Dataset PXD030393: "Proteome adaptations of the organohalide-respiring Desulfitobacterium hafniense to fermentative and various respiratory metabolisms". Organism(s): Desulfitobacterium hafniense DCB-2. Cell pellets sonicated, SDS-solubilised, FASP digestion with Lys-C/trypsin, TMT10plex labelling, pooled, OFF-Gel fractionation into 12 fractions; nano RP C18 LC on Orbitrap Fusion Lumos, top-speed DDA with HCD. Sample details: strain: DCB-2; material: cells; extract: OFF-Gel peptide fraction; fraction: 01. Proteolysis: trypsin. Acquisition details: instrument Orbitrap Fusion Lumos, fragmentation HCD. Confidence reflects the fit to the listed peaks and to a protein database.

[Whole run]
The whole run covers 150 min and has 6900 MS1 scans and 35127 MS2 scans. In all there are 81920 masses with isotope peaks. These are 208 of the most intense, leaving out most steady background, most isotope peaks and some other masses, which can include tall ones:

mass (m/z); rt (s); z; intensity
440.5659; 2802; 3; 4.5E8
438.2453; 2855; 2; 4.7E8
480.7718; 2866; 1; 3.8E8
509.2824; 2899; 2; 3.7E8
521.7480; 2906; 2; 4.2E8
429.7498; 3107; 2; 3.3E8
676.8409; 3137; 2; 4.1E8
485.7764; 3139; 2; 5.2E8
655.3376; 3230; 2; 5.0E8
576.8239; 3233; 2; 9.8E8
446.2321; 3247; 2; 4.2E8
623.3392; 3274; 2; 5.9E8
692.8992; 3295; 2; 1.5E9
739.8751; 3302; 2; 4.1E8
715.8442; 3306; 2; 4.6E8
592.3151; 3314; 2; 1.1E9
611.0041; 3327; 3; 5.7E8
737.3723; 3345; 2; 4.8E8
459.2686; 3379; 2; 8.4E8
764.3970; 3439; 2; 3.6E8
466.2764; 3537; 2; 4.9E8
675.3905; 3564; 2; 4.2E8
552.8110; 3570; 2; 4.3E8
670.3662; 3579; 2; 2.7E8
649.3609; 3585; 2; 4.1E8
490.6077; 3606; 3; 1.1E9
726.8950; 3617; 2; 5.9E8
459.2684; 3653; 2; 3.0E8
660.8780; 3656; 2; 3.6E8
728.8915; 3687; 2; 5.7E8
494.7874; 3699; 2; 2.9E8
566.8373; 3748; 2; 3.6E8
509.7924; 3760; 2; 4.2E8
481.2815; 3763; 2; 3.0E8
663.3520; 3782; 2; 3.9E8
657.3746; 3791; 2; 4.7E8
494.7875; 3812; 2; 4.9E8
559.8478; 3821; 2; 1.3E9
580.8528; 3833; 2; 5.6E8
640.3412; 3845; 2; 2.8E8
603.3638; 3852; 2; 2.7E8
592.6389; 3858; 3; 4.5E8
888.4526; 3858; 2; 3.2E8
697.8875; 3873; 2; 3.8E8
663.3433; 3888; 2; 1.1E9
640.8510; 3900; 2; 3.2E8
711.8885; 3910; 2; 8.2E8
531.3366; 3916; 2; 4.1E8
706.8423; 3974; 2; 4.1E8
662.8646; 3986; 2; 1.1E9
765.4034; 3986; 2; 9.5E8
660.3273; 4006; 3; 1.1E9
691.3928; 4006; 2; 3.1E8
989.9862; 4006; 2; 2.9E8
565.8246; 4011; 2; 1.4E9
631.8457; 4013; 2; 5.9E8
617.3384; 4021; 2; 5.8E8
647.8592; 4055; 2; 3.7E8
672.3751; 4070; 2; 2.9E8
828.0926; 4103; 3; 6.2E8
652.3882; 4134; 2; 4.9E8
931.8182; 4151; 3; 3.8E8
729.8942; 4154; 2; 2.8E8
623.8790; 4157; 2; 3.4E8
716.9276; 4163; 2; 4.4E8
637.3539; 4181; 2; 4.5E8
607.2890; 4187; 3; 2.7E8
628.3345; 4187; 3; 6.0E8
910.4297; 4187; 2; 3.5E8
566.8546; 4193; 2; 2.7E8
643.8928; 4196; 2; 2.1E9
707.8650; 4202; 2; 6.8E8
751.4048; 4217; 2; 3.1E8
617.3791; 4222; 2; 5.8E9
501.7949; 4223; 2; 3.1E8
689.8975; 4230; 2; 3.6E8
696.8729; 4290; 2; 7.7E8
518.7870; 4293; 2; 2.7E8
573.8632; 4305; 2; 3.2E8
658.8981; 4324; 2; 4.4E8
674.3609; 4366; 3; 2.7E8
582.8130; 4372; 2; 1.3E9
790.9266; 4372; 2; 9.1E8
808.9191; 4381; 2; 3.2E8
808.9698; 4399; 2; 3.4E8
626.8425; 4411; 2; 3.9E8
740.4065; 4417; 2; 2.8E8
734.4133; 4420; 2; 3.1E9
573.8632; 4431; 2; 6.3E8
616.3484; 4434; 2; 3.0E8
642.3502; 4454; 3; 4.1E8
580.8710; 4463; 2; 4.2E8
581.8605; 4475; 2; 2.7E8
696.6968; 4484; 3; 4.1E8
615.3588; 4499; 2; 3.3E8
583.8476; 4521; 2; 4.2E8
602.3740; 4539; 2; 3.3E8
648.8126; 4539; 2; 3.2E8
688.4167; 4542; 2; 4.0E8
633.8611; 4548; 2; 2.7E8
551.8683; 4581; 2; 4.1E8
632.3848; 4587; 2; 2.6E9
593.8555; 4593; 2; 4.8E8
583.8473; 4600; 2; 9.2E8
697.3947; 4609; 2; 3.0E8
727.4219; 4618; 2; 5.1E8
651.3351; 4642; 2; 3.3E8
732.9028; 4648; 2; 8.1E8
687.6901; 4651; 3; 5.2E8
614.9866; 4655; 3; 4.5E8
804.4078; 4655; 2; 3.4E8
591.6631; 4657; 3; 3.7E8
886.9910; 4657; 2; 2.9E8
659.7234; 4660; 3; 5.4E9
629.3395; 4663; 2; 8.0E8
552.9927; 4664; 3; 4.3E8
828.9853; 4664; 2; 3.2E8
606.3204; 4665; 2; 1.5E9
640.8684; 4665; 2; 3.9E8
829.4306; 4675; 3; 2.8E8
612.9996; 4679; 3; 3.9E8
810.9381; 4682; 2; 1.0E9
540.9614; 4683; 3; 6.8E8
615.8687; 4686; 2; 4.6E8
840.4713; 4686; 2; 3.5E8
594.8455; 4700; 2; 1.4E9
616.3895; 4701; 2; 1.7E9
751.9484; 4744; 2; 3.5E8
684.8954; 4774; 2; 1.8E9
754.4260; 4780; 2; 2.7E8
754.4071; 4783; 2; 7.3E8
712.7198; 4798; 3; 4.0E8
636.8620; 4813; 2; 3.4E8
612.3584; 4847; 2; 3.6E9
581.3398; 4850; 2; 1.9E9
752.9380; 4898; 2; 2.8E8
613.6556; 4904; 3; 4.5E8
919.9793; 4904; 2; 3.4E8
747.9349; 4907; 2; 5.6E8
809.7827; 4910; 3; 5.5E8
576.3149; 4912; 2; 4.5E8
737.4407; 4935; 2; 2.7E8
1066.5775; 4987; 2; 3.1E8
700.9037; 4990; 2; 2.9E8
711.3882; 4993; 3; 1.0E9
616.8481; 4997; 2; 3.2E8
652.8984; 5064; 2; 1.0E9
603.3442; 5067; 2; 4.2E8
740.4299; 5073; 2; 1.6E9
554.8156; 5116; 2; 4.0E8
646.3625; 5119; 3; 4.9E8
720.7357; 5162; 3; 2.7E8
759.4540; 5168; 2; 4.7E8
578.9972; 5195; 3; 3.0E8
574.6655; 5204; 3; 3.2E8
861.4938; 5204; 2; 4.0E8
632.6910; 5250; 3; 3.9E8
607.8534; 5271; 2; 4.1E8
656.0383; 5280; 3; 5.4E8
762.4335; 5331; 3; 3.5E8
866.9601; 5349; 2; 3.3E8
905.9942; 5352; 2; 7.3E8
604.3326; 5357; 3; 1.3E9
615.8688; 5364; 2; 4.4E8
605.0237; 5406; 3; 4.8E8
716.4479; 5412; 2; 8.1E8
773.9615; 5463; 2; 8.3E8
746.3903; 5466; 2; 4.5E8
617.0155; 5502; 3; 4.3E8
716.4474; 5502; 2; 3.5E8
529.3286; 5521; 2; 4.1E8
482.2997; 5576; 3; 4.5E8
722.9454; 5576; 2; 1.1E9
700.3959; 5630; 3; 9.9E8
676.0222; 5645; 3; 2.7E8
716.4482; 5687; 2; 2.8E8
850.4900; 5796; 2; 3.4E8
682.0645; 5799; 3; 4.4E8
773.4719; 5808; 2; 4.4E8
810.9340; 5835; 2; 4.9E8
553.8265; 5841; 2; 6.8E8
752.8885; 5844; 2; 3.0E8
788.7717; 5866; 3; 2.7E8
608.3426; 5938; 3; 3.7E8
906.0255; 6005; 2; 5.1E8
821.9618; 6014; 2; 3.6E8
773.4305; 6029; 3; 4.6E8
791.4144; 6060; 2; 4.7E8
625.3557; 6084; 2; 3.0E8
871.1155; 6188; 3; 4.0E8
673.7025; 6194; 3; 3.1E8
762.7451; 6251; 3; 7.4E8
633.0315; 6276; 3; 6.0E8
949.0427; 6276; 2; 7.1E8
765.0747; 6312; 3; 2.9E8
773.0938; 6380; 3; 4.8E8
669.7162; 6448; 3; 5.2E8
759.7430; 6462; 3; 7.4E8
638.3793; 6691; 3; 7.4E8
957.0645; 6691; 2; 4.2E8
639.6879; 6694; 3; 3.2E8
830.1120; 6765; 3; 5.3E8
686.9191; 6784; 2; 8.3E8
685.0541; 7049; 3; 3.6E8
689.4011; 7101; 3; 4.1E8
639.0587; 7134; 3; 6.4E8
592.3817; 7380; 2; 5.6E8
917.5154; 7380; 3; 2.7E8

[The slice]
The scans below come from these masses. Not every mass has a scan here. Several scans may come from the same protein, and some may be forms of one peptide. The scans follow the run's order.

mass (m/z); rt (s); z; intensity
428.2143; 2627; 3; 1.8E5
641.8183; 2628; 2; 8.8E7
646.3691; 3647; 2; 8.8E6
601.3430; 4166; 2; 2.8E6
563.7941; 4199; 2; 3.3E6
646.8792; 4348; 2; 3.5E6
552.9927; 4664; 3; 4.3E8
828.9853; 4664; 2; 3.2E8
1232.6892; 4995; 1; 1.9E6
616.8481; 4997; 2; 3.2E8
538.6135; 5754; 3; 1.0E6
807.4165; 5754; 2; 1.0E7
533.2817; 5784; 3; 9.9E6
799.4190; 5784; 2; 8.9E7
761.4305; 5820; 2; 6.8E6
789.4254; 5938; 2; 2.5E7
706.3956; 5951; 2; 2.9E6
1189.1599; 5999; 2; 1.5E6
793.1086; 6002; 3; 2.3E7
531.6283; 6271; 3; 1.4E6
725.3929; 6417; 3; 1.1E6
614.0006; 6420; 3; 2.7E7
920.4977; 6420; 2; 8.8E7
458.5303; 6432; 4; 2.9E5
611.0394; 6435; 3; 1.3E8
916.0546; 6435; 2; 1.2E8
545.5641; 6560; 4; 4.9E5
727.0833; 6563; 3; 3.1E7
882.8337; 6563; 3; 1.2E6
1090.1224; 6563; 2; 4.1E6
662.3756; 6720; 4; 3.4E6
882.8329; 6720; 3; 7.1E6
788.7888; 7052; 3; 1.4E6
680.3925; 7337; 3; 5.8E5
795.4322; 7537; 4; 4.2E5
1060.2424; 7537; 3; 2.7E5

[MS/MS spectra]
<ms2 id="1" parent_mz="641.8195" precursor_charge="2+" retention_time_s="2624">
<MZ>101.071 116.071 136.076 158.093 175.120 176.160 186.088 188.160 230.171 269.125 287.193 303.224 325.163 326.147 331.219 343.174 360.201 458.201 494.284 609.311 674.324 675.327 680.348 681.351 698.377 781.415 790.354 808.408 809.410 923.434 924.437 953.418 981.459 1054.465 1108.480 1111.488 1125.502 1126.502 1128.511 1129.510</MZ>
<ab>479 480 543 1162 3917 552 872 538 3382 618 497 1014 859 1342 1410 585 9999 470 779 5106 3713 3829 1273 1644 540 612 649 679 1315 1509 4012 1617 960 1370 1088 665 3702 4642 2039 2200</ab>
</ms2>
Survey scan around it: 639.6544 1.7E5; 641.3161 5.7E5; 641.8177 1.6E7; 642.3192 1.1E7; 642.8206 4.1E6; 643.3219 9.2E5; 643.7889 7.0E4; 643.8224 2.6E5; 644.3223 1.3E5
Assignments: 360.201 (y3), 609.311 (b3), 175.120 (y1), 674.324 (y6), 230.171 (cleaved tag), 923.434 (b6), 331.219 (b1), 680.348 (b4), 158.093 (y1-NH3), 303.224 (a1), 186.088 (GQ internal), 494.284 (b2), 808.408 (b5), 343.174 (y3-NH3), 136.076 (imm. Y), 101.071 (imm. Q), 458.201 (y4-NH3)
First choice: (tmt)-TYDAQDGQR, confident, 99%

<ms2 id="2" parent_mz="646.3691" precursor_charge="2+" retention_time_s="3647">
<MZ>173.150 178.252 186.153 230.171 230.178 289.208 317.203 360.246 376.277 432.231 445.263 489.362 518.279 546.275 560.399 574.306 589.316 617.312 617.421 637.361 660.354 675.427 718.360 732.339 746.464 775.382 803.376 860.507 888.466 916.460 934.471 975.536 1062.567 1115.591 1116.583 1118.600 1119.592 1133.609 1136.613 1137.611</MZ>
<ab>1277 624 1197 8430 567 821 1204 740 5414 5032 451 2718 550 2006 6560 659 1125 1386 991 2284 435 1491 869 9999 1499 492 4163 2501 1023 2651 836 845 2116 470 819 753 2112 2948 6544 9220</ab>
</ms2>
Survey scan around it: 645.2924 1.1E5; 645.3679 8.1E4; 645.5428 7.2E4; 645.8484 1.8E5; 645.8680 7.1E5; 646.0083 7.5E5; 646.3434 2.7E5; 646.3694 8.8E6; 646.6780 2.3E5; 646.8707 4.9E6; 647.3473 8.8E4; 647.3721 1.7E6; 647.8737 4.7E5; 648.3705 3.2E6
Assignments: 732.339 (b5), 230.171 (cleaved tag), 560.399 (y3), 376.277 (y1), 432.231 (b2), 803.376 (b6), 489.362 (y2), 916.460 (b7), 860.507 (y6), 637.361 (prec-H2O²⁺), 546.275 (b3), 746.464 (y5), 675.427 (y4), 617.312 (b4), 317.203 (b1), 589.316 (a4), 888.466 (a7), 975.536 (y7), 289.208 (a1), 518.279 (a3), 775.382 (a6)
First choice: (tmt)-SDNADALK(tmt), confident, 99%

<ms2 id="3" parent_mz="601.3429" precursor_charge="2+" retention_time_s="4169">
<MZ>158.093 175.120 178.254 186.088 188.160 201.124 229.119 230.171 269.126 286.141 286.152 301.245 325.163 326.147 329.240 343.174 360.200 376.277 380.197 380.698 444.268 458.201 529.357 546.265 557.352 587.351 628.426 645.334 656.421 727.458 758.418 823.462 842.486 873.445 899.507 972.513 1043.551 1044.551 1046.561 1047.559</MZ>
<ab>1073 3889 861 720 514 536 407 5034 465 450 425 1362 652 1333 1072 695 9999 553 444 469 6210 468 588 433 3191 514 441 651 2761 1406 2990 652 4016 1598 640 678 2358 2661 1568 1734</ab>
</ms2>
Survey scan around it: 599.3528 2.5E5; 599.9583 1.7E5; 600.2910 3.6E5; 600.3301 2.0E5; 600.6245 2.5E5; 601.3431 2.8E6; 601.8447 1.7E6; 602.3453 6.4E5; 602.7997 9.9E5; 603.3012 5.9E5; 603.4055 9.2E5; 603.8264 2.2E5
Assignments: 360.200 (y3), 444.268 (b2), 230.171 (cleaved tag), 842.486 (b6), 175.120 (y1), 557.352 (b3), 758.418 (y7), 656.421 (b4), 873.445 (y8), 727.458 (b5), 301.245 (a1), 158.093 (y1-NH3), 329.240 (b1), 186.088 (GQ internal), 343.174 (y3-NH3), 645.334 (y6), 899.507 (b7), 529.357 (a3), 201.124 (DI-CO internal), 458.201 (y4-NH3), 286.141 (VAD internal), 628.426 (a4), 546.265 (y5), 286.152 (y2-NH3), 229.119 (DI internal)
First choice: (tmt)-VDIVADGQR, confident, 99%

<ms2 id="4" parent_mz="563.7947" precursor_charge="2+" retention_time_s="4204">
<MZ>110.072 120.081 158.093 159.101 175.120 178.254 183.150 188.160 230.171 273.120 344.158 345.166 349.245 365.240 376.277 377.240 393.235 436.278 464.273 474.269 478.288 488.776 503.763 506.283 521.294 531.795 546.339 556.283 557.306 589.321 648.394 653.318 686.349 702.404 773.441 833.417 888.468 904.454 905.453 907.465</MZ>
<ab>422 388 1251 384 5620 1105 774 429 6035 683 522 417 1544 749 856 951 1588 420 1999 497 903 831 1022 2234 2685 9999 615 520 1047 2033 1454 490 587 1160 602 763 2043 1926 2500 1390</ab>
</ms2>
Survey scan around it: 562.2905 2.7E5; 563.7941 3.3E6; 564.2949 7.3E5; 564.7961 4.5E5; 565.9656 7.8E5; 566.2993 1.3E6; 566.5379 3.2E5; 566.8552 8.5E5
Assignments: 531.795 (prec-CH4SO²⁺), 230.171 (cleaved tag), 175.120 (y1), 506.283 (b2), 888.468 (b6-CH4SO), 589.321 (b3-CH4SO), 349.245 (a1), 158.093 (y1-NH3), 702.404 (b4-CH4SO), 557.306 (y5-CH4SO), 377.240 (b1), 478.288 (a2), 273.120 (y2-NH3), 773.441 (b5-CH4SO), 686.349 (y6-CH4SO), 344.158 (y3-NH3), 474.269 (y4), 653.318 (b3), 120.081 (imm. F)
First choice: (tmt)-FEM(ox)IADR, confident, 99%

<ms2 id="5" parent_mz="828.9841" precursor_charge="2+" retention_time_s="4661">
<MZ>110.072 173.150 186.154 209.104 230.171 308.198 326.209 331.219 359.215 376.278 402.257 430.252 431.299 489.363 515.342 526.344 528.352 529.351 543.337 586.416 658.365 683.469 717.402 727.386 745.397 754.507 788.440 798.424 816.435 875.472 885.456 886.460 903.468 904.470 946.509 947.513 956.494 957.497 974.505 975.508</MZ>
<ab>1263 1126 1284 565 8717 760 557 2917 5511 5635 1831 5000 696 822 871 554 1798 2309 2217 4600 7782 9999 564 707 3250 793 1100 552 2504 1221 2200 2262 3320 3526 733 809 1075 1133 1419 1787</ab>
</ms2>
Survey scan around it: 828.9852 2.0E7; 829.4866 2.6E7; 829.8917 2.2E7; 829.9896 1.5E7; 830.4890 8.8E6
Assignments: 683.469 (y4), 230.171 (cleaved tag), 658.365 (b4), 376.278 (y1), 359.215 (b1), 430.252 (b2), 586.416 (y3), 904.470 (b7 13C), 903.468 (b7), 745.397 (b5), 331.219 (a1), 816.435 (b6), 886.460 (b7-H2O 13C), 543.337 (b3), 885.456 (b7-H2O), 402.257 (a2), 974.505 (b8), 875.472 (a7), 957.497 (b8-H2O 13C), 788.440 (a6), 956.494 (b8-H2O), 515.342 (a3), 489.363 (y2), 947.513 (a8 13C), 754.507 (y5), 308.198 (PPI internal), 946.509 (a8), 727.386 (b5-H2O), 717.402 (a5), 798.424 (b6-H2O)
First choice: (tmt)-EALDSASAPPIK(tmt), confident, 99%

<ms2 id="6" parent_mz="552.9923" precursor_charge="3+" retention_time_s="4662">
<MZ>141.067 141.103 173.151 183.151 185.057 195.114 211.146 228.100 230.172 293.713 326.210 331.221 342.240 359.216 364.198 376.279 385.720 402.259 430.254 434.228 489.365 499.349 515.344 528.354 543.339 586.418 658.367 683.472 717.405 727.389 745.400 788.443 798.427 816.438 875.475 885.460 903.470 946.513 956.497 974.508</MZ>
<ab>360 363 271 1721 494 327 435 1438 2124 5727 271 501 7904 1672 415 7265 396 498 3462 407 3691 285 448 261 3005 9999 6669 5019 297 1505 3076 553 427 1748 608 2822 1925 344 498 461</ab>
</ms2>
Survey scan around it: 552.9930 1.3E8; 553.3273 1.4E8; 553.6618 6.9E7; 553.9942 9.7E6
The same neutral mass as scan 5, in a different charge state and at about the same time. Shared peaks include that scan's b5, b6, b7, b8, y1, y2, y3 and y4.
Assignments: 586.418 (y3), 342.240 (y4²⁺), 376.279 (y1), 658.367 (b4), 293.713 (y3²⁺), 683.472 (y4), 489.365 (y2), 430.254 (b2), 745.400 (b5), 543.339 (b3), 885.460 (b7-H2O), 230.172 (cleaved tag), 903.470 (b7), 816.438 (b6), 183.151 (PI-CO internal), 359.216 (b1), 727.389 (b5-H2O), 875.475 (a7), 788.443 (a6), 331.221 (a1), 956.497 (b8-H2O), 402.259 (a2), 974.508 (b8), 515.344 (a3), 211.146 (PI internal), 798.427 (b6-H2O), 946.513 (a8), 195.114 (PP internal), 717.405 (a5)
First choice: (tmt)-EALDSASAPPIK(tmt), confident, 99%

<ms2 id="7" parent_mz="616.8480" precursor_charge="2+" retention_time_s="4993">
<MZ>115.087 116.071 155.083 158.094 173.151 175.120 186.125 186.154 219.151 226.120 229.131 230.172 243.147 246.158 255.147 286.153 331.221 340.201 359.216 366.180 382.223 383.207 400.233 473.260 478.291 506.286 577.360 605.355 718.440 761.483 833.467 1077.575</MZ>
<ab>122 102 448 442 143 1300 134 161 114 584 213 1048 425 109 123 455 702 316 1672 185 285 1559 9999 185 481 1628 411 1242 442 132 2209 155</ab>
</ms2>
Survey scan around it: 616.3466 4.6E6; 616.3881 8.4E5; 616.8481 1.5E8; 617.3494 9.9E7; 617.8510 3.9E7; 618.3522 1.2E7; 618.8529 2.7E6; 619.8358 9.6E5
Assignments: 400.233 (y4), 833.467 (b5), 359.216 (b1), 506.286 (b2), 383.207 (y4-NH3), 175.120 (y1), 605.355 (b3), 230.172 (cleaved tag), 331.221 (a1), 226.120 (PGA internal), 478.291 (a2), 286.153 (y3-NH3), 155.083 (PG internal), 718.440 (b4), 158.094 (y1-NH3), 577.360 (a3), 382.223 (y4-H2O), 229.131 (y2-NH3), 246.158 (y2)
First choice: (tmt)-EFVLDPGAR, confident, 99%

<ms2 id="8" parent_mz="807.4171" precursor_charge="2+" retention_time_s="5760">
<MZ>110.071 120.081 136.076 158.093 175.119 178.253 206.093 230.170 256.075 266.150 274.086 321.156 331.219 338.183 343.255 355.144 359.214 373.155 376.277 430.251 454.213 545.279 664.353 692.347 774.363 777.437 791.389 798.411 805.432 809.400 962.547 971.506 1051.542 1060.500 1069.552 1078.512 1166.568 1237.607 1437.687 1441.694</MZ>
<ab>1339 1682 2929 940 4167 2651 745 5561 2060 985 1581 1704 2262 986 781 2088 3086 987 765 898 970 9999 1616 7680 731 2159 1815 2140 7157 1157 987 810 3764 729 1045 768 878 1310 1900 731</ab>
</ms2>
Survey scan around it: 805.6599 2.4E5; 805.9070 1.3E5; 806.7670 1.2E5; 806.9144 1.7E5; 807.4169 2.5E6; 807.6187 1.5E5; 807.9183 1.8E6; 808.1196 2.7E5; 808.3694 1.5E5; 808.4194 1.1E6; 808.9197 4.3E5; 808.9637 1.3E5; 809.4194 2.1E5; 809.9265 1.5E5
Assignments: 545.279 (b3), 692.347 (b4), 805.432 (b5), 230.170 (cleaved tag), 175.119 (y1), 359.214 (b1), 136.076 (imm. Y), 331.219 (a1), 777.437 (a5), 798.411 (prec-H2O²⁺), 321.156 (y2-NH3), 120.081 (imm. F), 664.353 (a4), 274.086 (P(ox)C(cam) internal), 1237.607 (y10-H2O), 809.400 (y6), 1069.552 (y8), 373.155 (P(ox)C(cam)V internal), 338.183 (y2), 158.093 (y1-NH3), 430.251 (b2), 1166.568 (y9-H2O), 1078.512 (b7), 1060.500 (b7-H2O)
First choice: (tmt)-EADFIP(ox)C(cam)VVYR, fairly confident, 90%

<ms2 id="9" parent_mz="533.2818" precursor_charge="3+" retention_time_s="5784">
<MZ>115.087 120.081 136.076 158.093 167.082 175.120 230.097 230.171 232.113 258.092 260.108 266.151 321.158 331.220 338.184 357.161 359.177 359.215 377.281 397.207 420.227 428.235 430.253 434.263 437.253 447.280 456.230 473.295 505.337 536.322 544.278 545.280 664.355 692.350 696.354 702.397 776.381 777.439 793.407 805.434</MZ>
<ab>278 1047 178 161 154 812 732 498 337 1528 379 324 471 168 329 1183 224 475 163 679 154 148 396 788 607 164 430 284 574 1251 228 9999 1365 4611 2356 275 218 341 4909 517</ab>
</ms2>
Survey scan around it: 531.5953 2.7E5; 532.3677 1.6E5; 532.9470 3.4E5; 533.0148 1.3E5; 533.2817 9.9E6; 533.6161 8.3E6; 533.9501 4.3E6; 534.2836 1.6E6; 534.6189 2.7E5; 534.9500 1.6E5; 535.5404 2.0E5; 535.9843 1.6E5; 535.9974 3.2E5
Against scan 8, the neutral mass is about 16.00 Da lighter. Recurring here: that scan's b1, b2, b3, b4, b5, y1 and y2. Moved by the same mass: scan 8's y6 to 793.407.
Assignments: 545.280 (b3), 793.407 (y6), 692.350 (b4), 696.354 (y5), 258.092 (PC(cam) internal), 664.355 (a4), 536.322 (y4), 357.161 (PC(cam)V internal), 120.081 (imm. F), 175.120 (y1), 230.097 (PC(cam)-CO internal), 397.207 (y6²⁺), 437.253 (y3), 805.434 (b5), 230.171 (cleaved tag), 359.215 (b1), 321.158 (y2-NH3), 456.230 (PC(cam)VV internal), 430.253 (b2), 260.108 (C(cam)V internal), 777.439 (a5), 232.113 (C(cam)V-CO internal), 338.184 (y2), 359.177 (C(cam)VV internal), 776.381 (y6-NH3), 136.076 (imm. Y), 331.220 (a1), 158.093 (y1-NH3), 420.227 (y3-NH3)
First choice: (tmt)-EADFIPC(cam)VVYR, confident, 99%

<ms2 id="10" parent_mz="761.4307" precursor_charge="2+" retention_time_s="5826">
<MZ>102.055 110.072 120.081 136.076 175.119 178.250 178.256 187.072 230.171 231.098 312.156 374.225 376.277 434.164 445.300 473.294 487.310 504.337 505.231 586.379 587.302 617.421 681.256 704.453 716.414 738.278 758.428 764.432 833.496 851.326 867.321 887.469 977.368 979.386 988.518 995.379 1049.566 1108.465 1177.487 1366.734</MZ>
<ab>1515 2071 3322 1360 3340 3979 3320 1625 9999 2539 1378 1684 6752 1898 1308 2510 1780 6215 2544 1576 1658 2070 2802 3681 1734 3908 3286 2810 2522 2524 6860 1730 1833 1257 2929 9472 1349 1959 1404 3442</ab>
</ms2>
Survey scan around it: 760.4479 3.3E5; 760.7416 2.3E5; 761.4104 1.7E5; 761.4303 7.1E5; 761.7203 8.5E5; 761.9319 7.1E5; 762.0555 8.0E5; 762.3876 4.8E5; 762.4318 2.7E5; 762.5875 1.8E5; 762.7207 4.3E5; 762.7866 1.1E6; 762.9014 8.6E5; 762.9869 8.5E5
Assignments: 230.171 (cleaved tag), 175.119 (y1), 120.081 (imm. F), 758.428 (b6), 988.518 (b8), 764.432 (y6), 473.294 (b3), 887.469 (b7), 374.225 (b2), 586.379 (b4), 102.055 (imm. E), 1049.566 (y9), 445.300 (a3)
First choice: (tmt)-GSVLGDETVLFR, confident, 99%

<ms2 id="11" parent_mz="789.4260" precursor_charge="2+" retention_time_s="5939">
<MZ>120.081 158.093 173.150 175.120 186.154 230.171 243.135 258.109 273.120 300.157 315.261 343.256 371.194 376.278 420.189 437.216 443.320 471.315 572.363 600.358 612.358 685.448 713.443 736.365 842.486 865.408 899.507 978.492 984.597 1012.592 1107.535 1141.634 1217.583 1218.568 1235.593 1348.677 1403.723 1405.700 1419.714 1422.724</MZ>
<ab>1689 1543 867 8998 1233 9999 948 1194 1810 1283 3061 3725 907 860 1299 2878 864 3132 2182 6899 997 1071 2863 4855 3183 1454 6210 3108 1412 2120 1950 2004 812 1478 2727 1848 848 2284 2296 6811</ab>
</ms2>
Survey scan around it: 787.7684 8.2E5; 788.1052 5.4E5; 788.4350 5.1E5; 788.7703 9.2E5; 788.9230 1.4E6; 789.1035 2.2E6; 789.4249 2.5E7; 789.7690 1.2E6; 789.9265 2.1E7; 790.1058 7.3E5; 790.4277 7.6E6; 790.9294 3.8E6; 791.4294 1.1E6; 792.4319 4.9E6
Assignments: 230.171 (cleaved tag), 175.120 (y1), 600.358 (b3), 899.507 (b6), 736.365 (y6), 343.256 (b1), 842.486 (b5), 471.315 (b2), 978.492 (y8), 315.261 (a1), 437.216 (y3), 713.443 (b4), 1235.593 (y10), 572.363 (a3), 1012.592 (b7), 1141.634 (b8), 1107.535 (y9), 273.120 (y2-NH3), 120.081 (imm. F), 158.093 (y1-NH3), 1218.568 (y10-NH3), 865.408 (y7), 984.597 (a7), 420.189 (y3-NH3), 300.157 (IEG internal), 258.109 (QE internal), 685.448 (a4), 243.135 (EI internal), 371.194 (QEI internal), 443.320 (a2), 1403.723 (b10), 1217.583 (y10-H2O)
First choice: (tmt)-LQEIEGLEFDR, confident, 99%

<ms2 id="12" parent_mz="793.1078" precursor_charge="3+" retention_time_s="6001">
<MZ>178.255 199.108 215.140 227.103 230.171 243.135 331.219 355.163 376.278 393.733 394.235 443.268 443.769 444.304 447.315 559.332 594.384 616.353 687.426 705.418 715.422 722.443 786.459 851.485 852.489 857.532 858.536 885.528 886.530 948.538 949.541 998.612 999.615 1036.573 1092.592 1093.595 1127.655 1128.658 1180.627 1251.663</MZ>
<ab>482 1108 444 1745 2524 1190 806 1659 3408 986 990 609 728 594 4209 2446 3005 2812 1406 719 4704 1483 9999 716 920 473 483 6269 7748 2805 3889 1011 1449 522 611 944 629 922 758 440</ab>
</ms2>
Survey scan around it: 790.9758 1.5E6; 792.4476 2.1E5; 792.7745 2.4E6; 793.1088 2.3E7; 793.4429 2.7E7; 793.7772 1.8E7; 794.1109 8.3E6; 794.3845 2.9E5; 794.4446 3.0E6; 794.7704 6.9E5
Assignments: 786.459 (b6), 885.528 (b7), 715.422 (b5), 447.315 (y2), 376.278 (y1), 594.384 (y3), 616.353 (b4), 948.538 (y6), 230.171 (cleaved tag), 559.332 (b3), 227.103 (PE internal), 355.163 (PEQ internal), 722.443 (y4), 687.426 (a5), 243.135 (IE internal), 199.108 (PE-CO internal), 998.612 (b8), 331.219 (b1), 705.418 (y4-NH3), 851.485 (y5), 1127.655 (b9), 1092.592 (y8), 444.304 (b2), 858.536 (a7 13C), 857.532 (a7), 215.140 (IE-CO internal)
First choice: (tmt)-TIDGVAVIEASGSPEQFAK(tmt), confident, 99%

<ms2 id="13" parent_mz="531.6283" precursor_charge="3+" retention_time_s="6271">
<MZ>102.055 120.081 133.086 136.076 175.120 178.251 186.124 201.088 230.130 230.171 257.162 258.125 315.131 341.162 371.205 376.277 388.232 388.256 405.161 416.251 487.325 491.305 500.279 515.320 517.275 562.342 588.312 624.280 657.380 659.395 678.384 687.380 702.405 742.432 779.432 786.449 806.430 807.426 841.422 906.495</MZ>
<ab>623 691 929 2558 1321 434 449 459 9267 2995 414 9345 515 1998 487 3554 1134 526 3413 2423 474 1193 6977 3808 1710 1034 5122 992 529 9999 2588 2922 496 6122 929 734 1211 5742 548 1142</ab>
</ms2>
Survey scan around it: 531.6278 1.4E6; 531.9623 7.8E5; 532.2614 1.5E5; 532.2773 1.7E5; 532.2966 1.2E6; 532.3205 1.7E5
Assignments: 807.426 (b4), 588.312 (y5), 515.320 (b2), 230.171 (cleaved tag), 687.380 (y6), 678.384 (b3), 136.076 (imm. Y), 416.251 (b1), 517.275 (y4), 175.120 (y1), 906.495 (b5), 388.232 (y3), 779.432 (a4), 786.449 (y7), 102.055 (imm. E), 388.256 (a1), 315.131 (AEN internal), 371.205 (y3-NH3), 487.325 (a2), 257.162 (y2-NH3)
First choice: (tmt)-WVYEVVAENVR, confident, 99%

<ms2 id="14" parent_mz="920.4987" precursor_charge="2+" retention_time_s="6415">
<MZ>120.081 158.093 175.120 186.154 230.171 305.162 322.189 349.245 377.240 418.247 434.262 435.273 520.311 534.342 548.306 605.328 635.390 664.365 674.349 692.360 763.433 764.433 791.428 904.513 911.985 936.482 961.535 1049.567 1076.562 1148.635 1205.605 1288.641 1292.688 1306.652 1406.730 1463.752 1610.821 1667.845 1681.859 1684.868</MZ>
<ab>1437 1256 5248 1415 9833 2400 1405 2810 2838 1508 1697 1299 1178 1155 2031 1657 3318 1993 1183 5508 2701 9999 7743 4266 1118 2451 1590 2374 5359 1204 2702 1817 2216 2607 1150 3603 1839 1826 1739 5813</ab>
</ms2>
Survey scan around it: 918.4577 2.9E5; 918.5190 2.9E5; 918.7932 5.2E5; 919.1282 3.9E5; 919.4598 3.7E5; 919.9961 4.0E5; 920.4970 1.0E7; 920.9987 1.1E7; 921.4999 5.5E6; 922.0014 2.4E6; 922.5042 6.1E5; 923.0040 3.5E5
Compared with scan 10, the neutral mass is about 318.14 Da heavier. Shared peaks include that scan's y1, y6 and y9. Moved by the same mass: that scan's b2 to 692.360 (b5 here), b3 to 791.428 (b6 here), b4 to 904.513 (b7 here), b6 to 1076.562 (b9 here), b7 to 1205.605 (b10 here).
Assignments: 764.433 (y6), 230.171 (cleaved tag), 791.428 (b6), 692.360 (b5), 1076.562 (b9), 175.120 (y1), 904.513 (b7), 1463.752 (y14), 635.390 (y5), 377.240 (b1), 349.245 (a1), 1205.605 (b10), 763.433 (a6), 1306.652 (b11), 936.482 (y8), 305.162 (y2-NH3), 1049.567 (y9), 1292.688 (y12), 548.306 (b3), 664.365 (a5), 1288.641 (b11-H2O), 434.262 (b2), 605.328 (b4), 961.535 (b8), 418.247 (y3-NH3), 120.081 (imm. F), 322.189 (y2), 435.273 (y3), 158.093 (y1-NH3), 1148.635 (y10), 674.349 (b5-H2O), 520.311 (a3), 534.342 (y4), 1406.730 (y13), 911.985 (prec-NH3²⁺)
First choice: (tmt)-FGNGSVLGDETVLFR, confident, 99%

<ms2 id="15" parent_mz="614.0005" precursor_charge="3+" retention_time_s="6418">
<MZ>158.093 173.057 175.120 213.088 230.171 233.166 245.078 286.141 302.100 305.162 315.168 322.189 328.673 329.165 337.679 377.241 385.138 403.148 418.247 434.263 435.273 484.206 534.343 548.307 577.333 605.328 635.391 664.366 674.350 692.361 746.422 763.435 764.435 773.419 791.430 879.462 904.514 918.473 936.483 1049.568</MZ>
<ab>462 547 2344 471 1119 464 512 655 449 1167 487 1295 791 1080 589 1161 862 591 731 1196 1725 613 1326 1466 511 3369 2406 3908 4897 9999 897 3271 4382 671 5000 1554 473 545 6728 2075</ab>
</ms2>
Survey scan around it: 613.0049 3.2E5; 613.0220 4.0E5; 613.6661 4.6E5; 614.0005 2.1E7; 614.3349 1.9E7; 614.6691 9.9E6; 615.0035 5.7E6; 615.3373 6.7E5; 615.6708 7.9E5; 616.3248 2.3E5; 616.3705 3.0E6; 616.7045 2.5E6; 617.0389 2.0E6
Same neutral mass as scan 14, at another charge and at about the same time. Shared peaks include that scan's y1, y2, y3, y4, y5, y6, y8 and y9.
Assignments: 692.361 (b5), 936.483 (y8), 791.430 (b6), 674.350 (b5-H2O), 764.435 (y6), 664.366 (a5), 605.328 (b4), 763.435 (a6), 635.391 (y5), 175.120 (y1), 1049.568 (y9), 435.273 (y3), 879.462 (y7), 548.307 (b3), 534.343 (y4), 322.189 (y2), 434.263 (b2), 305.162 (y2-NH3), 377.241 (b1), 230.171 (cleaved tag), 746.422 (y6-H2O), 418.247 (y3-NH3), 773.419 (b6-H2O), 286.141 (LGD internal), 403.148 (GDET internal), 173.057 (GD internal), 918.473 (y8-H2O), 245.078 (DE internal), 577.333 (a4), 904.514 (b7), 158.093 (y1-NH3), 302.100 (GDE internal)
First choice: (tmt)-FGNGSVLGDETVLFR, confident, 99%

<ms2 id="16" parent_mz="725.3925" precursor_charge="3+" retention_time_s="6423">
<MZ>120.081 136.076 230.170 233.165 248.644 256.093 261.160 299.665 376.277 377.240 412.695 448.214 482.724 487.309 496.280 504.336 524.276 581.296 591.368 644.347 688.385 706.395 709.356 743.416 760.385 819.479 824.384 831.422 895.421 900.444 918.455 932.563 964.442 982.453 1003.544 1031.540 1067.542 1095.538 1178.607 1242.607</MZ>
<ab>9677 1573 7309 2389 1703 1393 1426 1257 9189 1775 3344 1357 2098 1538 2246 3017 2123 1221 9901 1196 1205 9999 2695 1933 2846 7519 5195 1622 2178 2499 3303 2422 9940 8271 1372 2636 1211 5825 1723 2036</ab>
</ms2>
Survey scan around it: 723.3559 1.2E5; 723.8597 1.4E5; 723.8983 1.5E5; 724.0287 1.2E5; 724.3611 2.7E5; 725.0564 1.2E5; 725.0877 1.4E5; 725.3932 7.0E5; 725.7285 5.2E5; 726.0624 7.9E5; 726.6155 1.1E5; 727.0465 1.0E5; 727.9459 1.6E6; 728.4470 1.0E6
Assignments: 706.395 (y4), 964.442 (b7-H2O), 591.368 (y3), 120.081 (imm. F), 376.277 (y1), 982.453 (b7), 819.479 (y5), 230.170 (cleaved tag), 1095.538 (b8), 824.384 (b5), 918.455 (b7-CH4SO), 504.336 (y2), 760.385 (b5-CH4SO), 709.356 (b4), 1031.540 (b8-CH4SO), 932.563 (y6), 233.165 (LF-CO internal), 496.280 (a2), 895.421 (b6), 524.276 (b2), 1242.607 (b9), 377.240 (b1), 1178.607 (b9-CH4SO), 831.422 (b6-CH4SO), 487.309 (y2-NH3), 261.160 (LF internal), 581.296 (b3), 1067.542 (a8), 688.385 (y4-H2O)
First choice: (tmt)-FM(ox)GQDASLFILDSQK(tmt), confident, 99%

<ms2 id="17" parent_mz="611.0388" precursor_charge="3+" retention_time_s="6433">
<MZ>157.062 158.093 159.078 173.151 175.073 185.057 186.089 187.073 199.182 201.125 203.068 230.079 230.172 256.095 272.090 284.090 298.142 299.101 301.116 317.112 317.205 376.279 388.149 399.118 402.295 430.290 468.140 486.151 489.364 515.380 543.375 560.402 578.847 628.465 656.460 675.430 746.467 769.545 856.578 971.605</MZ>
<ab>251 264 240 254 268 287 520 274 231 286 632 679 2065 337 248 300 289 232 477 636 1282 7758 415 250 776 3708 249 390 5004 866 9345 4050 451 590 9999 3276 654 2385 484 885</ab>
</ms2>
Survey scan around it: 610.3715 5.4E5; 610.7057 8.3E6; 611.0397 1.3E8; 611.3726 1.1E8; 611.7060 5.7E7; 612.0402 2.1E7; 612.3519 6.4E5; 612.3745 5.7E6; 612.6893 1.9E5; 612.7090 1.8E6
Compared with scan 2, the neutral mass is about 539.37 Da heavier. Shared peaks include that scan's b1, y1, y2, y3, y4 and y5. Shifted by that mass: that scan's b2 to 971.605 (b7 here).
Assignments: 656.460 (b4), 543.375 (b3), 376.279 (y1), 489.364 (y2), 560.402 (y3), 430.290 (b2), 675.430 (y4), 769.545 (b5), 230.172 (cleaved tag), 317.205 (b1), 971.605 (b7), 515.380 (a3), 402.295 (a2), 230.079 (DN internal), 746.467 (y5), 317.112 (SDN internal), 203.068 (SD internal), 628.465 (a4), 186.089 (NA internal), 856.578 (b6), 301.116 (DNA internal), 388.149 (SDNA internal), 185.057 (SD-H2O internal), 201.125 (LS internal), 187.073 (AD internal), 175.073 (SD-CO internal), 158.093 (NA-CO internal), 159.078 (AD-CO internal), 299.101 (SDN-H2O internal)
First choice: (tmt)-SLLLLSDNADALK(tmt), confident, 99%

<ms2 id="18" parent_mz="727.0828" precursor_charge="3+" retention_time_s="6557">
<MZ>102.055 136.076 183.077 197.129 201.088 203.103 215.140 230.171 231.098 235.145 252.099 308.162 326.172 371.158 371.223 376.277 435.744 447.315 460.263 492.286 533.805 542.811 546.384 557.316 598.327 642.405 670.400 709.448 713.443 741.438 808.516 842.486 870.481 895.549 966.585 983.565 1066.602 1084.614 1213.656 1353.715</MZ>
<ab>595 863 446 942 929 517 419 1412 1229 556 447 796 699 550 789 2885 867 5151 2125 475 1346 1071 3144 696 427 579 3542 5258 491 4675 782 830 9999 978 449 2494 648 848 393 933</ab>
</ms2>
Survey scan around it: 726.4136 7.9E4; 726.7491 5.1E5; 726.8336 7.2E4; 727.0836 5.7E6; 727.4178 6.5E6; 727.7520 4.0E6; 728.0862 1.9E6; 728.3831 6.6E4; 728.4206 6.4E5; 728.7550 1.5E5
Assignments: 870.481 (b6), 709.448 (y4), 447.315 (y2), 741.438 (b5), 670.400 (b4), 546.384 (y3), 376.277 (y1), 983.565 (b7), 460.263 (b2), 230.171 (cleaved tag), 231.098 (TE internal), 895.549 (y6), 197.129 (IT-H2O internal), 1353.715 (b11-H2O), 201.088 (AE internal), 136.076 (imm. Y), 1084.614 (b8), 842.486 (a6), 808.516 (y5), 557.316 (b3), 1066.602 (b8-H2O), 102.055 (imm. E), 642.405 (a4), 203.103 (TE-CO internal), 713.443 (a5), 966.585 (y7), 183.077 (AE-H2O internal), 215.140 (IT internal), 1213.656 (b9)
First choice: (tmt)-TEPLAEITEASVYVAK(tmt), confident, 99%

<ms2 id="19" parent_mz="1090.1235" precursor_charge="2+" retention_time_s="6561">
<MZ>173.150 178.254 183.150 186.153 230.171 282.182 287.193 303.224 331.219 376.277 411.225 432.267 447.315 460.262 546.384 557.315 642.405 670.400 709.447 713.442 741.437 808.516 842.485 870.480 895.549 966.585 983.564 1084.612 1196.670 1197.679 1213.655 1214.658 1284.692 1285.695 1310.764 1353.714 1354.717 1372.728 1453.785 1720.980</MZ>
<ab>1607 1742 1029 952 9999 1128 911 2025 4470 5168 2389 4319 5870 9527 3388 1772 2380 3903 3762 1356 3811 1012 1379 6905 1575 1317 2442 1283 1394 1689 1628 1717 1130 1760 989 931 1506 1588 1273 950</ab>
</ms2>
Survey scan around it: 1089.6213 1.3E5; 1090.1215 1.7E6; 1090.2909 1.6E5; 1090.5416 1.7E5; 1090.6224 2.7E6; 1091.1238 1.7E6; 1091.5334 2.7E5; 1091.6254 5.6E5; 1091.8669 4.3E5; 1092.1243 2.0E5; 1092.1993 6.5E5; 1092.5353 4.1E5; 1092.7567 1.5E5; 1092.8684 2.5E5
The same neutral mass as scan 18, in a different charge state and at about the same time. Shared peaks include that scan's b9, y1, y2, y3, y4, y5, y6 and y7.
Assignments: 230.171 (cleaved tag), 460.262 (b2), 870.480 (b6), 447.315 (y2), 376.277 (y1), 331.219 (b1), 432.267 (a2), 670.400 (b4), 741.437 (b5), 709.447 (y4), 546.384 (y3), 983.564 (b7), 411.225 (EPLA internal), 642.405 (a4), 303.224 (a1), 557.315 (b3), 1285.695 (b10 13C), 1214.658 (b9 13C), 1197.679 (y9 13C), 1213.655 (b9), 895.549 (y6), 1354.717 (b11-H2O 13C), 1196.670 (y9), 842.485 (a6), 713.442 (a5), 966.585 (y7), 1084.612 (b8), 1284.692 (b10), 282.182 (PLA internal), 808.516 (y5), 1353.714 (b11-H2O)
First choice: (tmt)-TEPLAEITEASVYVAK(tmt), confident, 99%

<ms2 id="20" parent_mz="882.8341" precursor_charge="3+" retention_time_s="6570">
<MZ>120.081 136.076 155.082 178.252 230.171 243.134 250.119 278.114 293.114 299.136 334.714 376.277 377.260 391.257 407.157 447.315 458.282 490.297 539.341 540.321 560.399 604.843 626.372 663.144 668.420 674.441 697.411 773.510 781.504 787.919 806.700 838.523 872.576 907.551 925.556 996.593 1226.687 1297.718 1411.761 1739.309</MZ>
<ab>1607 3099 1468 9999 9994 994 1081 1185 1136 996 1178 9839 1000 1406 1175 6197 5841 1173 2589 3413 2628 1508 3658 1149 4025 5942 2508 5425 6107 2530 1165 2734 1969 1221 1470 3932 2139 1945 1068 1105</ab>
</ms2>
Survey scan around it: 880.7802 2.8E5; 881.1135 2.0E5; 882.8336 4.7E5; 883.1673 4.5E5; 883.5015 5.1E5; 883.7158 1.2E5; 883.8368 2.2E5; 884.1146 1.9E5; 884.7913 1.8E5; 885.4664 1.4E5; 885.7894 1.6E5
Assignments: 230.171 (cleaved tag), 376.277 (y1), 447.315 (y2), 781.504 (b4), 674.441 (y4), 458.282 (b1), 773.510 (y5), 668.420 (b3), 996.593 (b7), 540.321 (b8-H2O²⁺), 136.076 (imm. Y), 838.523 (b5), 560.399 (y3), 787.919 (b12²⁺), 1226.687 (b9), 872.576 (y6), 1297.718 (b10), 604.843 (b9-H2O²⁺), 925.556 (b6), 391.257 (b4²⁺), 907.551 (b6-H2O), 278.114 (NY internal), 334.714 (b3²⁺), 407.157 (NYE internal), 293.114 (YE internal), 250.119 (NY-CO internal), 1411.761 (b11)
First choice: (tmt)-K(succ)PLIGSATEANYEAVVNLAK(tmt), fairly confident, 90%

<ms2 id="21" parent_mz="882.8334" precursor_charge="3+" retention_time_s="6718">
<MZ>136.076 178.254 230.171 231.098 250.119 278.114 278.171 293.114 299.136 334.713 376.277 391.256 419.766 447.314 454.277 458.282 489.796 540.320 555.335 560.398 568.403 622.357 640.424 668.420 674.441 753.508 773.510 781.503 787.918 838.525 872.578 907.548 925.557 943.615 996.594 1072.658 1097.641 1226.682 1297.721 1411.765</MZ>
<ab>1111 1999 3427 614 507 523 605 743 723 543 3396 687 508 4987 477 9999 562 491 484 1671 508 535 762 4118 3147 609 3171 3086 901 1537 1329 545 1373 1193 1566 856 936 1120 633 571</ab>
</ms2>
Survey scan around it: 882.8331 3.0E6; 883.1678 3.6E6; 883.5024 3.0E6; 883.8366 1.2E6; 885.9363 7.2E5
Same precursor as scan 20, but 2 min later. Recurring here: that scan's b11, b12²⁺, y1, y2, y3, y4, y5 and y6.
Assignments: 458.282 (b1), 447.314 (y2), 668.420 (b3), 230.171 (cleaved tag), 376.277 (y1), 773.510 (y5), 674.441 (y4), 781.503 (b4), 560.398 (y3), 996.594 (b7), 838.525 (b5), 925.557 (b6), 872.578 (y6), 943.615 (y7), 1226.682 (b9), 136.076 (imm. Y), 1097.641 (b8), 787.918 (b12²⁺), 1072.658 (y8), 640.424 (a3), 293.114 (YE internal), 391.256 (b4²⁺), 1297.721 (b10), 231.098 (TE internal), 753.508 (a4), 278.171 (b2²⁺), 1411.765 (b11), 489.796 (b7-H2O²⁺), 907.548 (b6-H2O), 334.713 (b3²⁺), 278.114 (NY internal), 419.766 (b5²⁺), 250.119 (NY-CO internal), 540.320 (b8-H2O²⁺), 555.335 (b2), 454.277 (b6-H2O²⁺)
First choice: (tmt)-K(succ)PLIGSATEANYEAVVNLAK(tmt), fairly confident, 90%

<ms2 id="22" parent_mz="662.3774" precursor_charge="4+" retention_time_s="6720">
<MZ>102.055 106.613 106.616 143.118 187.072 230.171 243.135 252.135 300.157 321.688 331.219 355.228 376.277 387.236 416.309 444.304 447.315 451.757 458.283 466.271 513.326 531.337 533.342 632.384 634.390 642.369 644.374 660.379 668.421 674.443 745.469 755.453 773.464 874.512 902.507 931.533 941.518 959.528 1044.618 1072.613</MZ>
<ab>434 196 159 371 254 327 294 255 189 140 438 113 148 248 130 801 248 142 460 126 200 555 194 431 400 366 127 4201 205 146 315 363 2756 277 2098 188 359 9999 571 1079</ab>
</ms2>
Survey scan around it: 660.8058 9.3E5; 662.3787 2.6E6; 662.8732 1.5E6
Assignments: 458.283 (b1), 102.055 (imm. E), 230.171 (cleaved tag), 447.315 (y2), 668.421 (b3), 376.277 (y1), 674.443 (y4)
First choice: (tmt)-K(succ)PLIGSATEANYEAVVNLAK(tmt), tentative, 40%

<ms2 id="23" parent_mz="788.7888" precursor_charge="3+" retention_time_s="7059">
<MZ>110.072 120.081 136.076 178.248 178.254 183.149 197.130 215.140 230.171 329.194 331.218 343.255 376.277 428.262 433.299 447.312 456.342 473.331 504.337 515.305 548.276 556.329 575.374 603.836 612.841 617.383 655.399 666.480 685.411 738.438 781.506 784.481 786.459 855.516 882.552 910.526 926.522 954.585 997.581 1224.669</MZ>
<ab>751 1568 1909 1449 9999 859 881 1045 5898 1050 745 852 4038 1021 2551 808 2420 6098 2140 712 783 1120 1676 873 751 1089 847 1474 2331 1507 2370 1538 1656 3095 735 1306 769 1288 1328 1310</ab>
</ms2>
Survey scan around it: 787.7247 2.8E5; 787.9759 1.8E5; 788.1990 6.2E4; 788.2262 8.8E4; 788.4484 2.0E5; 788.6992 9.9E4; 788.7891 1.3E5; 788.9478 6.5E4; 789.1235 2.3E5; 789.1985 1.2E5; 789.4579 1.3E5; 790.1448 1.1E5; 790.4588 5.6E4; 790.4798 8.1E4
Assignments: 230.171 (cleaved tag), 376.277 (y1), 433.299 (y2), 456.342 (b2), 781.506 (b5), 504.337 (y3), 136.076 (imm. Y), 575.374 (y4), 738.438 (y5), 666.480 (b4), 997.581 (b7), 1224.669 (b10-H2O), 910.526 (y7), 343.255 (b1), 882.552 (b6)
First choice: (tmt)-ILPIDTDGTSVLTAYAAGK(tmt), confident, 99%

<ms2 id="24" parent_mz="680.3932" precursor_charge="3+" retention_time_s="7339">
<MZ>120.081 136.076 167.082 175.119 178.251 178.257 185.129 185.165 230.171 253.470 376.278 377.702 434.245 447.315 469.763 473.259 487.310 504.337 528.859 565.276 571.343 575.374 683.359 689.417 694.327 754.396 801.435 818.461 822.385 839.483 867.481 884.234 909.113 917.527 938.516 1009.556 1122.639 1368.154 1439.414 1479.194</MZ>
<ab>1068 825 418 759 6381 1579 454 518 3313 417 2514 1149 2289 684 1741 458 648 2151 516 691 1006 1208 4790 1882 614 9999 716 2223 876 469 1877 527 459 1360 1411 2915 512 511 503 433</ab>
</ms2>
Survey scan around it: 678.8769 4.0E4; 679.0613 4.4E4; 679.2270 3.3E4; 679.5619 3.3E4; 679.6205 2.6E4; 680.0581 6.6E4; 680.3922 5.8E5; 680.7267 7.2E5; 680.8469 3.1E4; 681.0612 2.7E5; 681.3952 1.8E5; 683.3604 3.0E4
Assignments: 754.396 (b6), 683.359 (b5), 230.171 (cleaved tag), 1009.556 (b9), 376.278 (y1), 818.461 (y5), 504.337 (y2), 689.417 (y4), 867.481 (b7), 938.516 (b8), 917.527 (y6), 575.374 (y3), 801.435 (y5-NH3), 487.310 (y2-NH3), 1122.639 (b10), 839.483 (a7), 473.259 (b3), 185.129 (AL internal)
First choice: (tmt)-ADGLD(-h2o)ALAALVENAQK(tmt), fairly confident, 85%

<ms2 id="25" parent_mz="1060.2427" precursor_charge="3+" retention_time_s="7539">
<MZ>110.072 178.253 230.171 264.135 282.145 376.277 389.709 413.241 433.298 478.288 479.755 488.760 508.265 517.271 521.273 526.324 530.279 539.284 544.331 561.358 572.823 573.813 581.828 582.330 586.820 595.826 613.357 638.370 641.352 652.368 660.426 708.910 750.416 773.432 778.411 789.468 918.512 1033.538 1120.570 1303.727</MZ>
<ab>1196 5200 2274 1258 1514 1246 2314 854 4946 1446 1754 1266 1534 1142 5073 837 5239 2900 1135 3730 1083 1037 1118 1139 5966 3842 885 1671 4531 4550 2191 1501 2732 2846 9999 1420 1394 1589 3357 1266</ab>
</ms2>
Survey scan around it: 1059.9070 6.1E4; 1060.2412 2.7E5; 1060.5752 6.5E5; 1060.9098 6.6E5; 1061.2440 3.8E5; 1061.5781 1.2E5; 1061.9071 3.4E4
Assignments: 778.411 (b4), 586.820 (b8-H2O²⁺), 530.279 (b7-H2O²⁺), 433.298 (y2), 652.368 (b9²⁺), 641.352 (b3), 595.826 (b8²⁺), 561.358 (y3), 1120.570 (y8), 539.284 (b7²⁺), 773.432 (b11²⁺), 750.416 (a4), 389.709 (b4²⁺), 230.171 (cleaved tag), 660.426 (y4), 479.755 (b6-H2O²⁺), 1033.538 (y7), 508.265 (y7-H2O²⁺), 708.910 (b10²⁺), 478.288 (b2), 789.468 (y5), 918.512 (y6), 488.760 (b6²⁺), 1303.727 (b9), 376.277 (y1), 110.072 (imm. H), 517.271 (y7²⁺), 544.331 (y3-NH3), 613.357 (a3), 413.241 (PTTL internal), 526.324 (PTTLL internal)
First choice: (tmt)-TFYHPTTLLIEIADTLSDEEVQGK(tmt), confident, 99%

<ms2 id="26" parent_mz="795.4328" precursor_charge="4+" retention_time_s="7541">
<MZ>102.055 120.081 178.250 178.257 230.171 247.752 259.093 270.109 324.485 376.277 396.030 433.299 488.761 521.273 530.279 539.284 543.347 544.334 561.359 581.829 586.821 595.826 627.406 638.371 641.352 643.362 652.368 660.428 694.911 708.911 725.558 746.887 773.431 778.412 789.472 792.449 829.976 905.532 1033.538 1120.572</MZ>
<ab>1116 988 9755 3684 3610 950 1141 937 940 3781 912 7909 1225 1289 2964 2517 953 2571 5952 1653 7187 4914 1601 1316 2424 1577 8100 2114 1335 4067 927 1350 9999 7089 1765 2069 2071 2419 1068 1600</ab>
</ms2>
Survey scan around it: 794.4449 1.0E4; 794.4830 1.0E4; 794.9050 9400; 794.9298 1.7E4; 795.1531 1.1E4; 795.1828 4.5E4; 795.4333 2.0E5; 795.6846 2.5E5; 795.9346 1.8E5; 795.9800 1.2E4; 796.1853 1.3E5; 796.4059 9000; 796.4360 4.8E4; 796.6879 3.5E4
Same neutral mass as scan 25, in a different charge state and at about the same time. Recurring here: that scan's b11²⁺, y1, y2, y3, y4, y5, y7 and y8.
Assignments: 773.431 (b11²⁺), 652.368 (b9²⁺), 433.299 (y2), 586.821 (b8-H2O²⁺), 778.412 (b4), 561.359 (y3), 595.826 (b8²⁺), 708.911 (b10²⁺), 376.277 (y1), 230.171 (cleaved tag), 530.279 (b7-H2O²⁺), 544.334 (y3-NH3), 539.284 (b7²⁺), 641.352 (b3), 660.428 (y4), 829.976 (b12²⁺), 789.472 (y5), 1120.572 (y8), 643.362 (b9-H2O²⁺), 488.761 (b6²⁺), 259.093 (EE internal), 102.055 (imm. E), 1033.538 (y7), 120.081 (imm. F), 543.347 (y3-H2O)
First choice: (tmt)-TFYHPTTLLIEIADTLSDEEVQGK(tmt), confident, 99%

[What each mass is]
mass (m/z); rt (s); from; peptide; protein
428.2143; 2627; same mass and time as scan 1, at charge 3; (tmt)-TYDAQDGQR; Single-stranded DNA-binding protein (B8G0J3)
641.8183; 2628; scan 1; (tmt)-TYDAQDGQR; Single-stranded DNA-binding protein (B8G0J3)
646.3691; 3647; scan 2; (tmt)-SDNADALK(tmt); CO dehydrogenase/acetyl-CoA synthase delta subunit, TIM barrel (B8FXA1)
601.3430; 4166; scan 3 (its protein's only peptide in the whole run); (tmt)-VDIVADGQR; thiM (rests on one peptide)
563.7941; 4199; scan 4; (tmt)-FEM(ox)IADR; Methyltransferase type 12 (B8FPH0)
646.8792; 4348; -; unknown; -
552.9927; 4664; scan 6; (tmt)-EALDSASAPPIK(tmt); CO dehydrogenase/acetyl-CoA synthase delta subunit, TIM barrel (B8FXA1)
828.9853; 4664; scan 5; (tmt)-EALDSASAPPIK(tmt); CO dehydrogenase/acetyl-CoA synthase delta subunit, TIM barrel (B8FXA1)
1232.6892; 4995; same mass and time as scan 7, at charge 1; (tmt)-EFVLDPGAR; CO dehydrogenase/acetyl-CoA synthase delta subunit, TIM barrel (B8FXA1)
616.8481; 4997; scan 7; (tmt)-EFVLDPGAR; CO dehydrogenase/acetyl-CoA synthase delta subunit, TIM barrel (B8FXA1)
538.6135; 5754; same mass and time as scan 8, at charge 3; (tmt)-EADFIP(ox)C(cam)VVYR; Single-stranded DNA-binding protein (B8G0J3)
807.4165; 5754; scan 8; (tmt)-EADFIP(ox)C(cam)VVYR; Single-stranded DNA-binding protein (B8G0J3)
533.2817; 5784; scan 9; (tmt)-EADFIPC(cam)VVYR; Single-stranded DNA-binding protein (B8G0J3)
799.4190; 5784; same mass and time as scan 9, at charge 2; (tmt)-EADFIPC(cam)VVYR; Single-stranded DNA-binding protein (B8G0J3)
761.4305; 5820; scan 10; (tmt)-GSVLGDETVLFR; CO dehydrogenase/acetyl-CoA synthase delta subunit, TIM barrel (B8FXA1)
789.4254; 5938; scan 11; (tmt)-LQEIEGLEFDR; CO dehydrogenase/acetyl-CoA synthase delta subunit, TIM barrel (B8FXA1)
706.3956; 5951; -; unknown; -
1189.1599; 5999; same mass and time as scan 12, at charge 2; (tmt)-TIDGVAVIEASGSPEQFAK(tmt); CO dehydrogenase/acetyl-CoA synthase delta subunit, TIM barrel (B8FXA1)
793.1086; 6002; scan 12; (tmt)-TIDGVAVIEASGSPEQFAK(tmt); CO dehydrogenase/acetyl-CoA synthase delta subunit, TIM barrel (B8FXA1)
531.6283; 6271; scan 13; (tmt)-WVYEVVAENVR; Single-stranded DNA-binding protein (B8G0J3)
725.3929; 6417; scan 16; (tmt)-FM(ox)GQDASLFILDSQK(tmt); Methyltransferase type 12 (B8FPH0)
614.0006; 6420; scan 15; (tmt)-FGNGSVLGDETVLFR; CO dehydrogenase/acetyl-CoA synthase delta subunit, TIM barrel (B8FXA1)
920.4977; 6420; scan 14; (tmt)-FGNGSVLGDETVLFR; CO dehydrogenase/acetyl-CoA synthase delta subunit, TIM barrel (B8FXA1)
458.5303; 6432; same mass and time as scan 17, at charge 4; (tmt)-SLLLLSDNADALK(tmt); CO dehydrogenase/acetyl-CoA synthase delta subunit, TIM barrel (B8FXA1)
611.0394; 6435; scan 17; (tmt)-SLLLLSDNADALK(tmt); CO dehydrogenase/acetyl-CoA synthase delta subunit, TIM barrel (B8FXA1)
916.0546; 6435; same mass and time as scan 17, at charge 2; (tmt)-SLLLLSDNADALK(tmt); CO dehydrogenase/acetyl-CoA synthase delta subunit, TIM barrel (B8FXA1)
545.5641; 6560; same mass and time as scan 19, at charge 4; (tmt)-TEPLAEITEASVYVAK(tmt); CO dehydrogenase/acetyl-CoA synthase delta subunit, TIM barrel (B8FXA1)
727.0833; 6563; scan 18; (tmt)-TEPLAEITEASVYVAK(tmt); CO dehydrogenase/acetyl-CoA synthase delta subunit, TIM barrel (B8FXA1)
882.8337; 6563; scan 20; (tmt)-K(succ)PLIGSATEANYEAVVNLAK(tmt); CO dehydrogenase/acetyl-CoA synthase delta subunit, TIM barrel (B8FXA1)
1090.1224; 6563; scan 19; (tmt)-TEPLAEITEASVYVAK(tmt); CO dehydrogenase/acetyl-CoA synthase delta subunit, TIM barrel (B8FXA1)
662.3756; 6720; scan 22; (tmt)-K(succ)PLIGSATEANYEAVVNLAK(tmt) (only a guess); CO dehydrogenase/acetyl-CoA synthase delta subunit, TIM barrel (B8FXA1), if the peptide is right
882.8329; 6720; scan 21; (tmt)-K(succ)PLIGSATEANYEAVVNLAK(tmt); CO dehydrogenase/acetyl-CoA synthase delta subunit, TIM barrel (B8FXA1)
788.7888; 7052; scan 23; (tmt)-ILPIDTDGTSVLTAYAAGK(tmt); CO dehydrogenase/acetyl-CoA synthase delta subunit, TIM barrel (B8FXA1)
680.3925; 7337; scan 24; (tmt)-ADGLD(-h2o)ALAALVENAQK(tmt); CO dehydrogenase/acetyl-CoA synthase delta subunit, TIM barrel (B8FXA1)
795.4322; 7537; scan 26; (tmt)-TFYHPTTLLIEIADTLSDEEVQGK(tmt); CO dehydrogenase/acetyl-CoA synthase delta subunit, TIM barrel (B8FXA1)
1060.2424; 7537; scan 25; (tmt)-TFYHPTTLLIEIADTLSDEEVQGK(tmt); CO dehydrogenase/acetyl-CoA synthase delta subunit, TIM barrel (B8FXA1)

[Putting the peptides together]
- Scans 1, 8, 9 and 13: 3 peptides of Single-stranded DNA-binding protein (Dhaf_4935, B8G0J3). These scans cover residues 45-55, 81-89 and 91-101 of its 137 residues.
- Scans 2, 5, 6, 7, 10, 11, 12, 14, 15, 17, 18, 19, 20, 21, 23, 24, 25 and 26: 13 peptides of CO dehydrogenase/acetyl-CoA synthase delta subunit, TIM barrel (Dhaf_2796, B8FXA1). These scans cover residues 51-62, 66-80, 84-118, 124-142, 154-166, 176-195, 205-220, 225-233, 268-283 and 360-378 of its 440 residues. Scan 22 may belong here too.
- Scans 4 and 16: 2 peptides of Methyltransferase type 12 (Dhaf_1649, B8FPH0). These scans cover residues 7-13 and 185-199 of its 200 residues.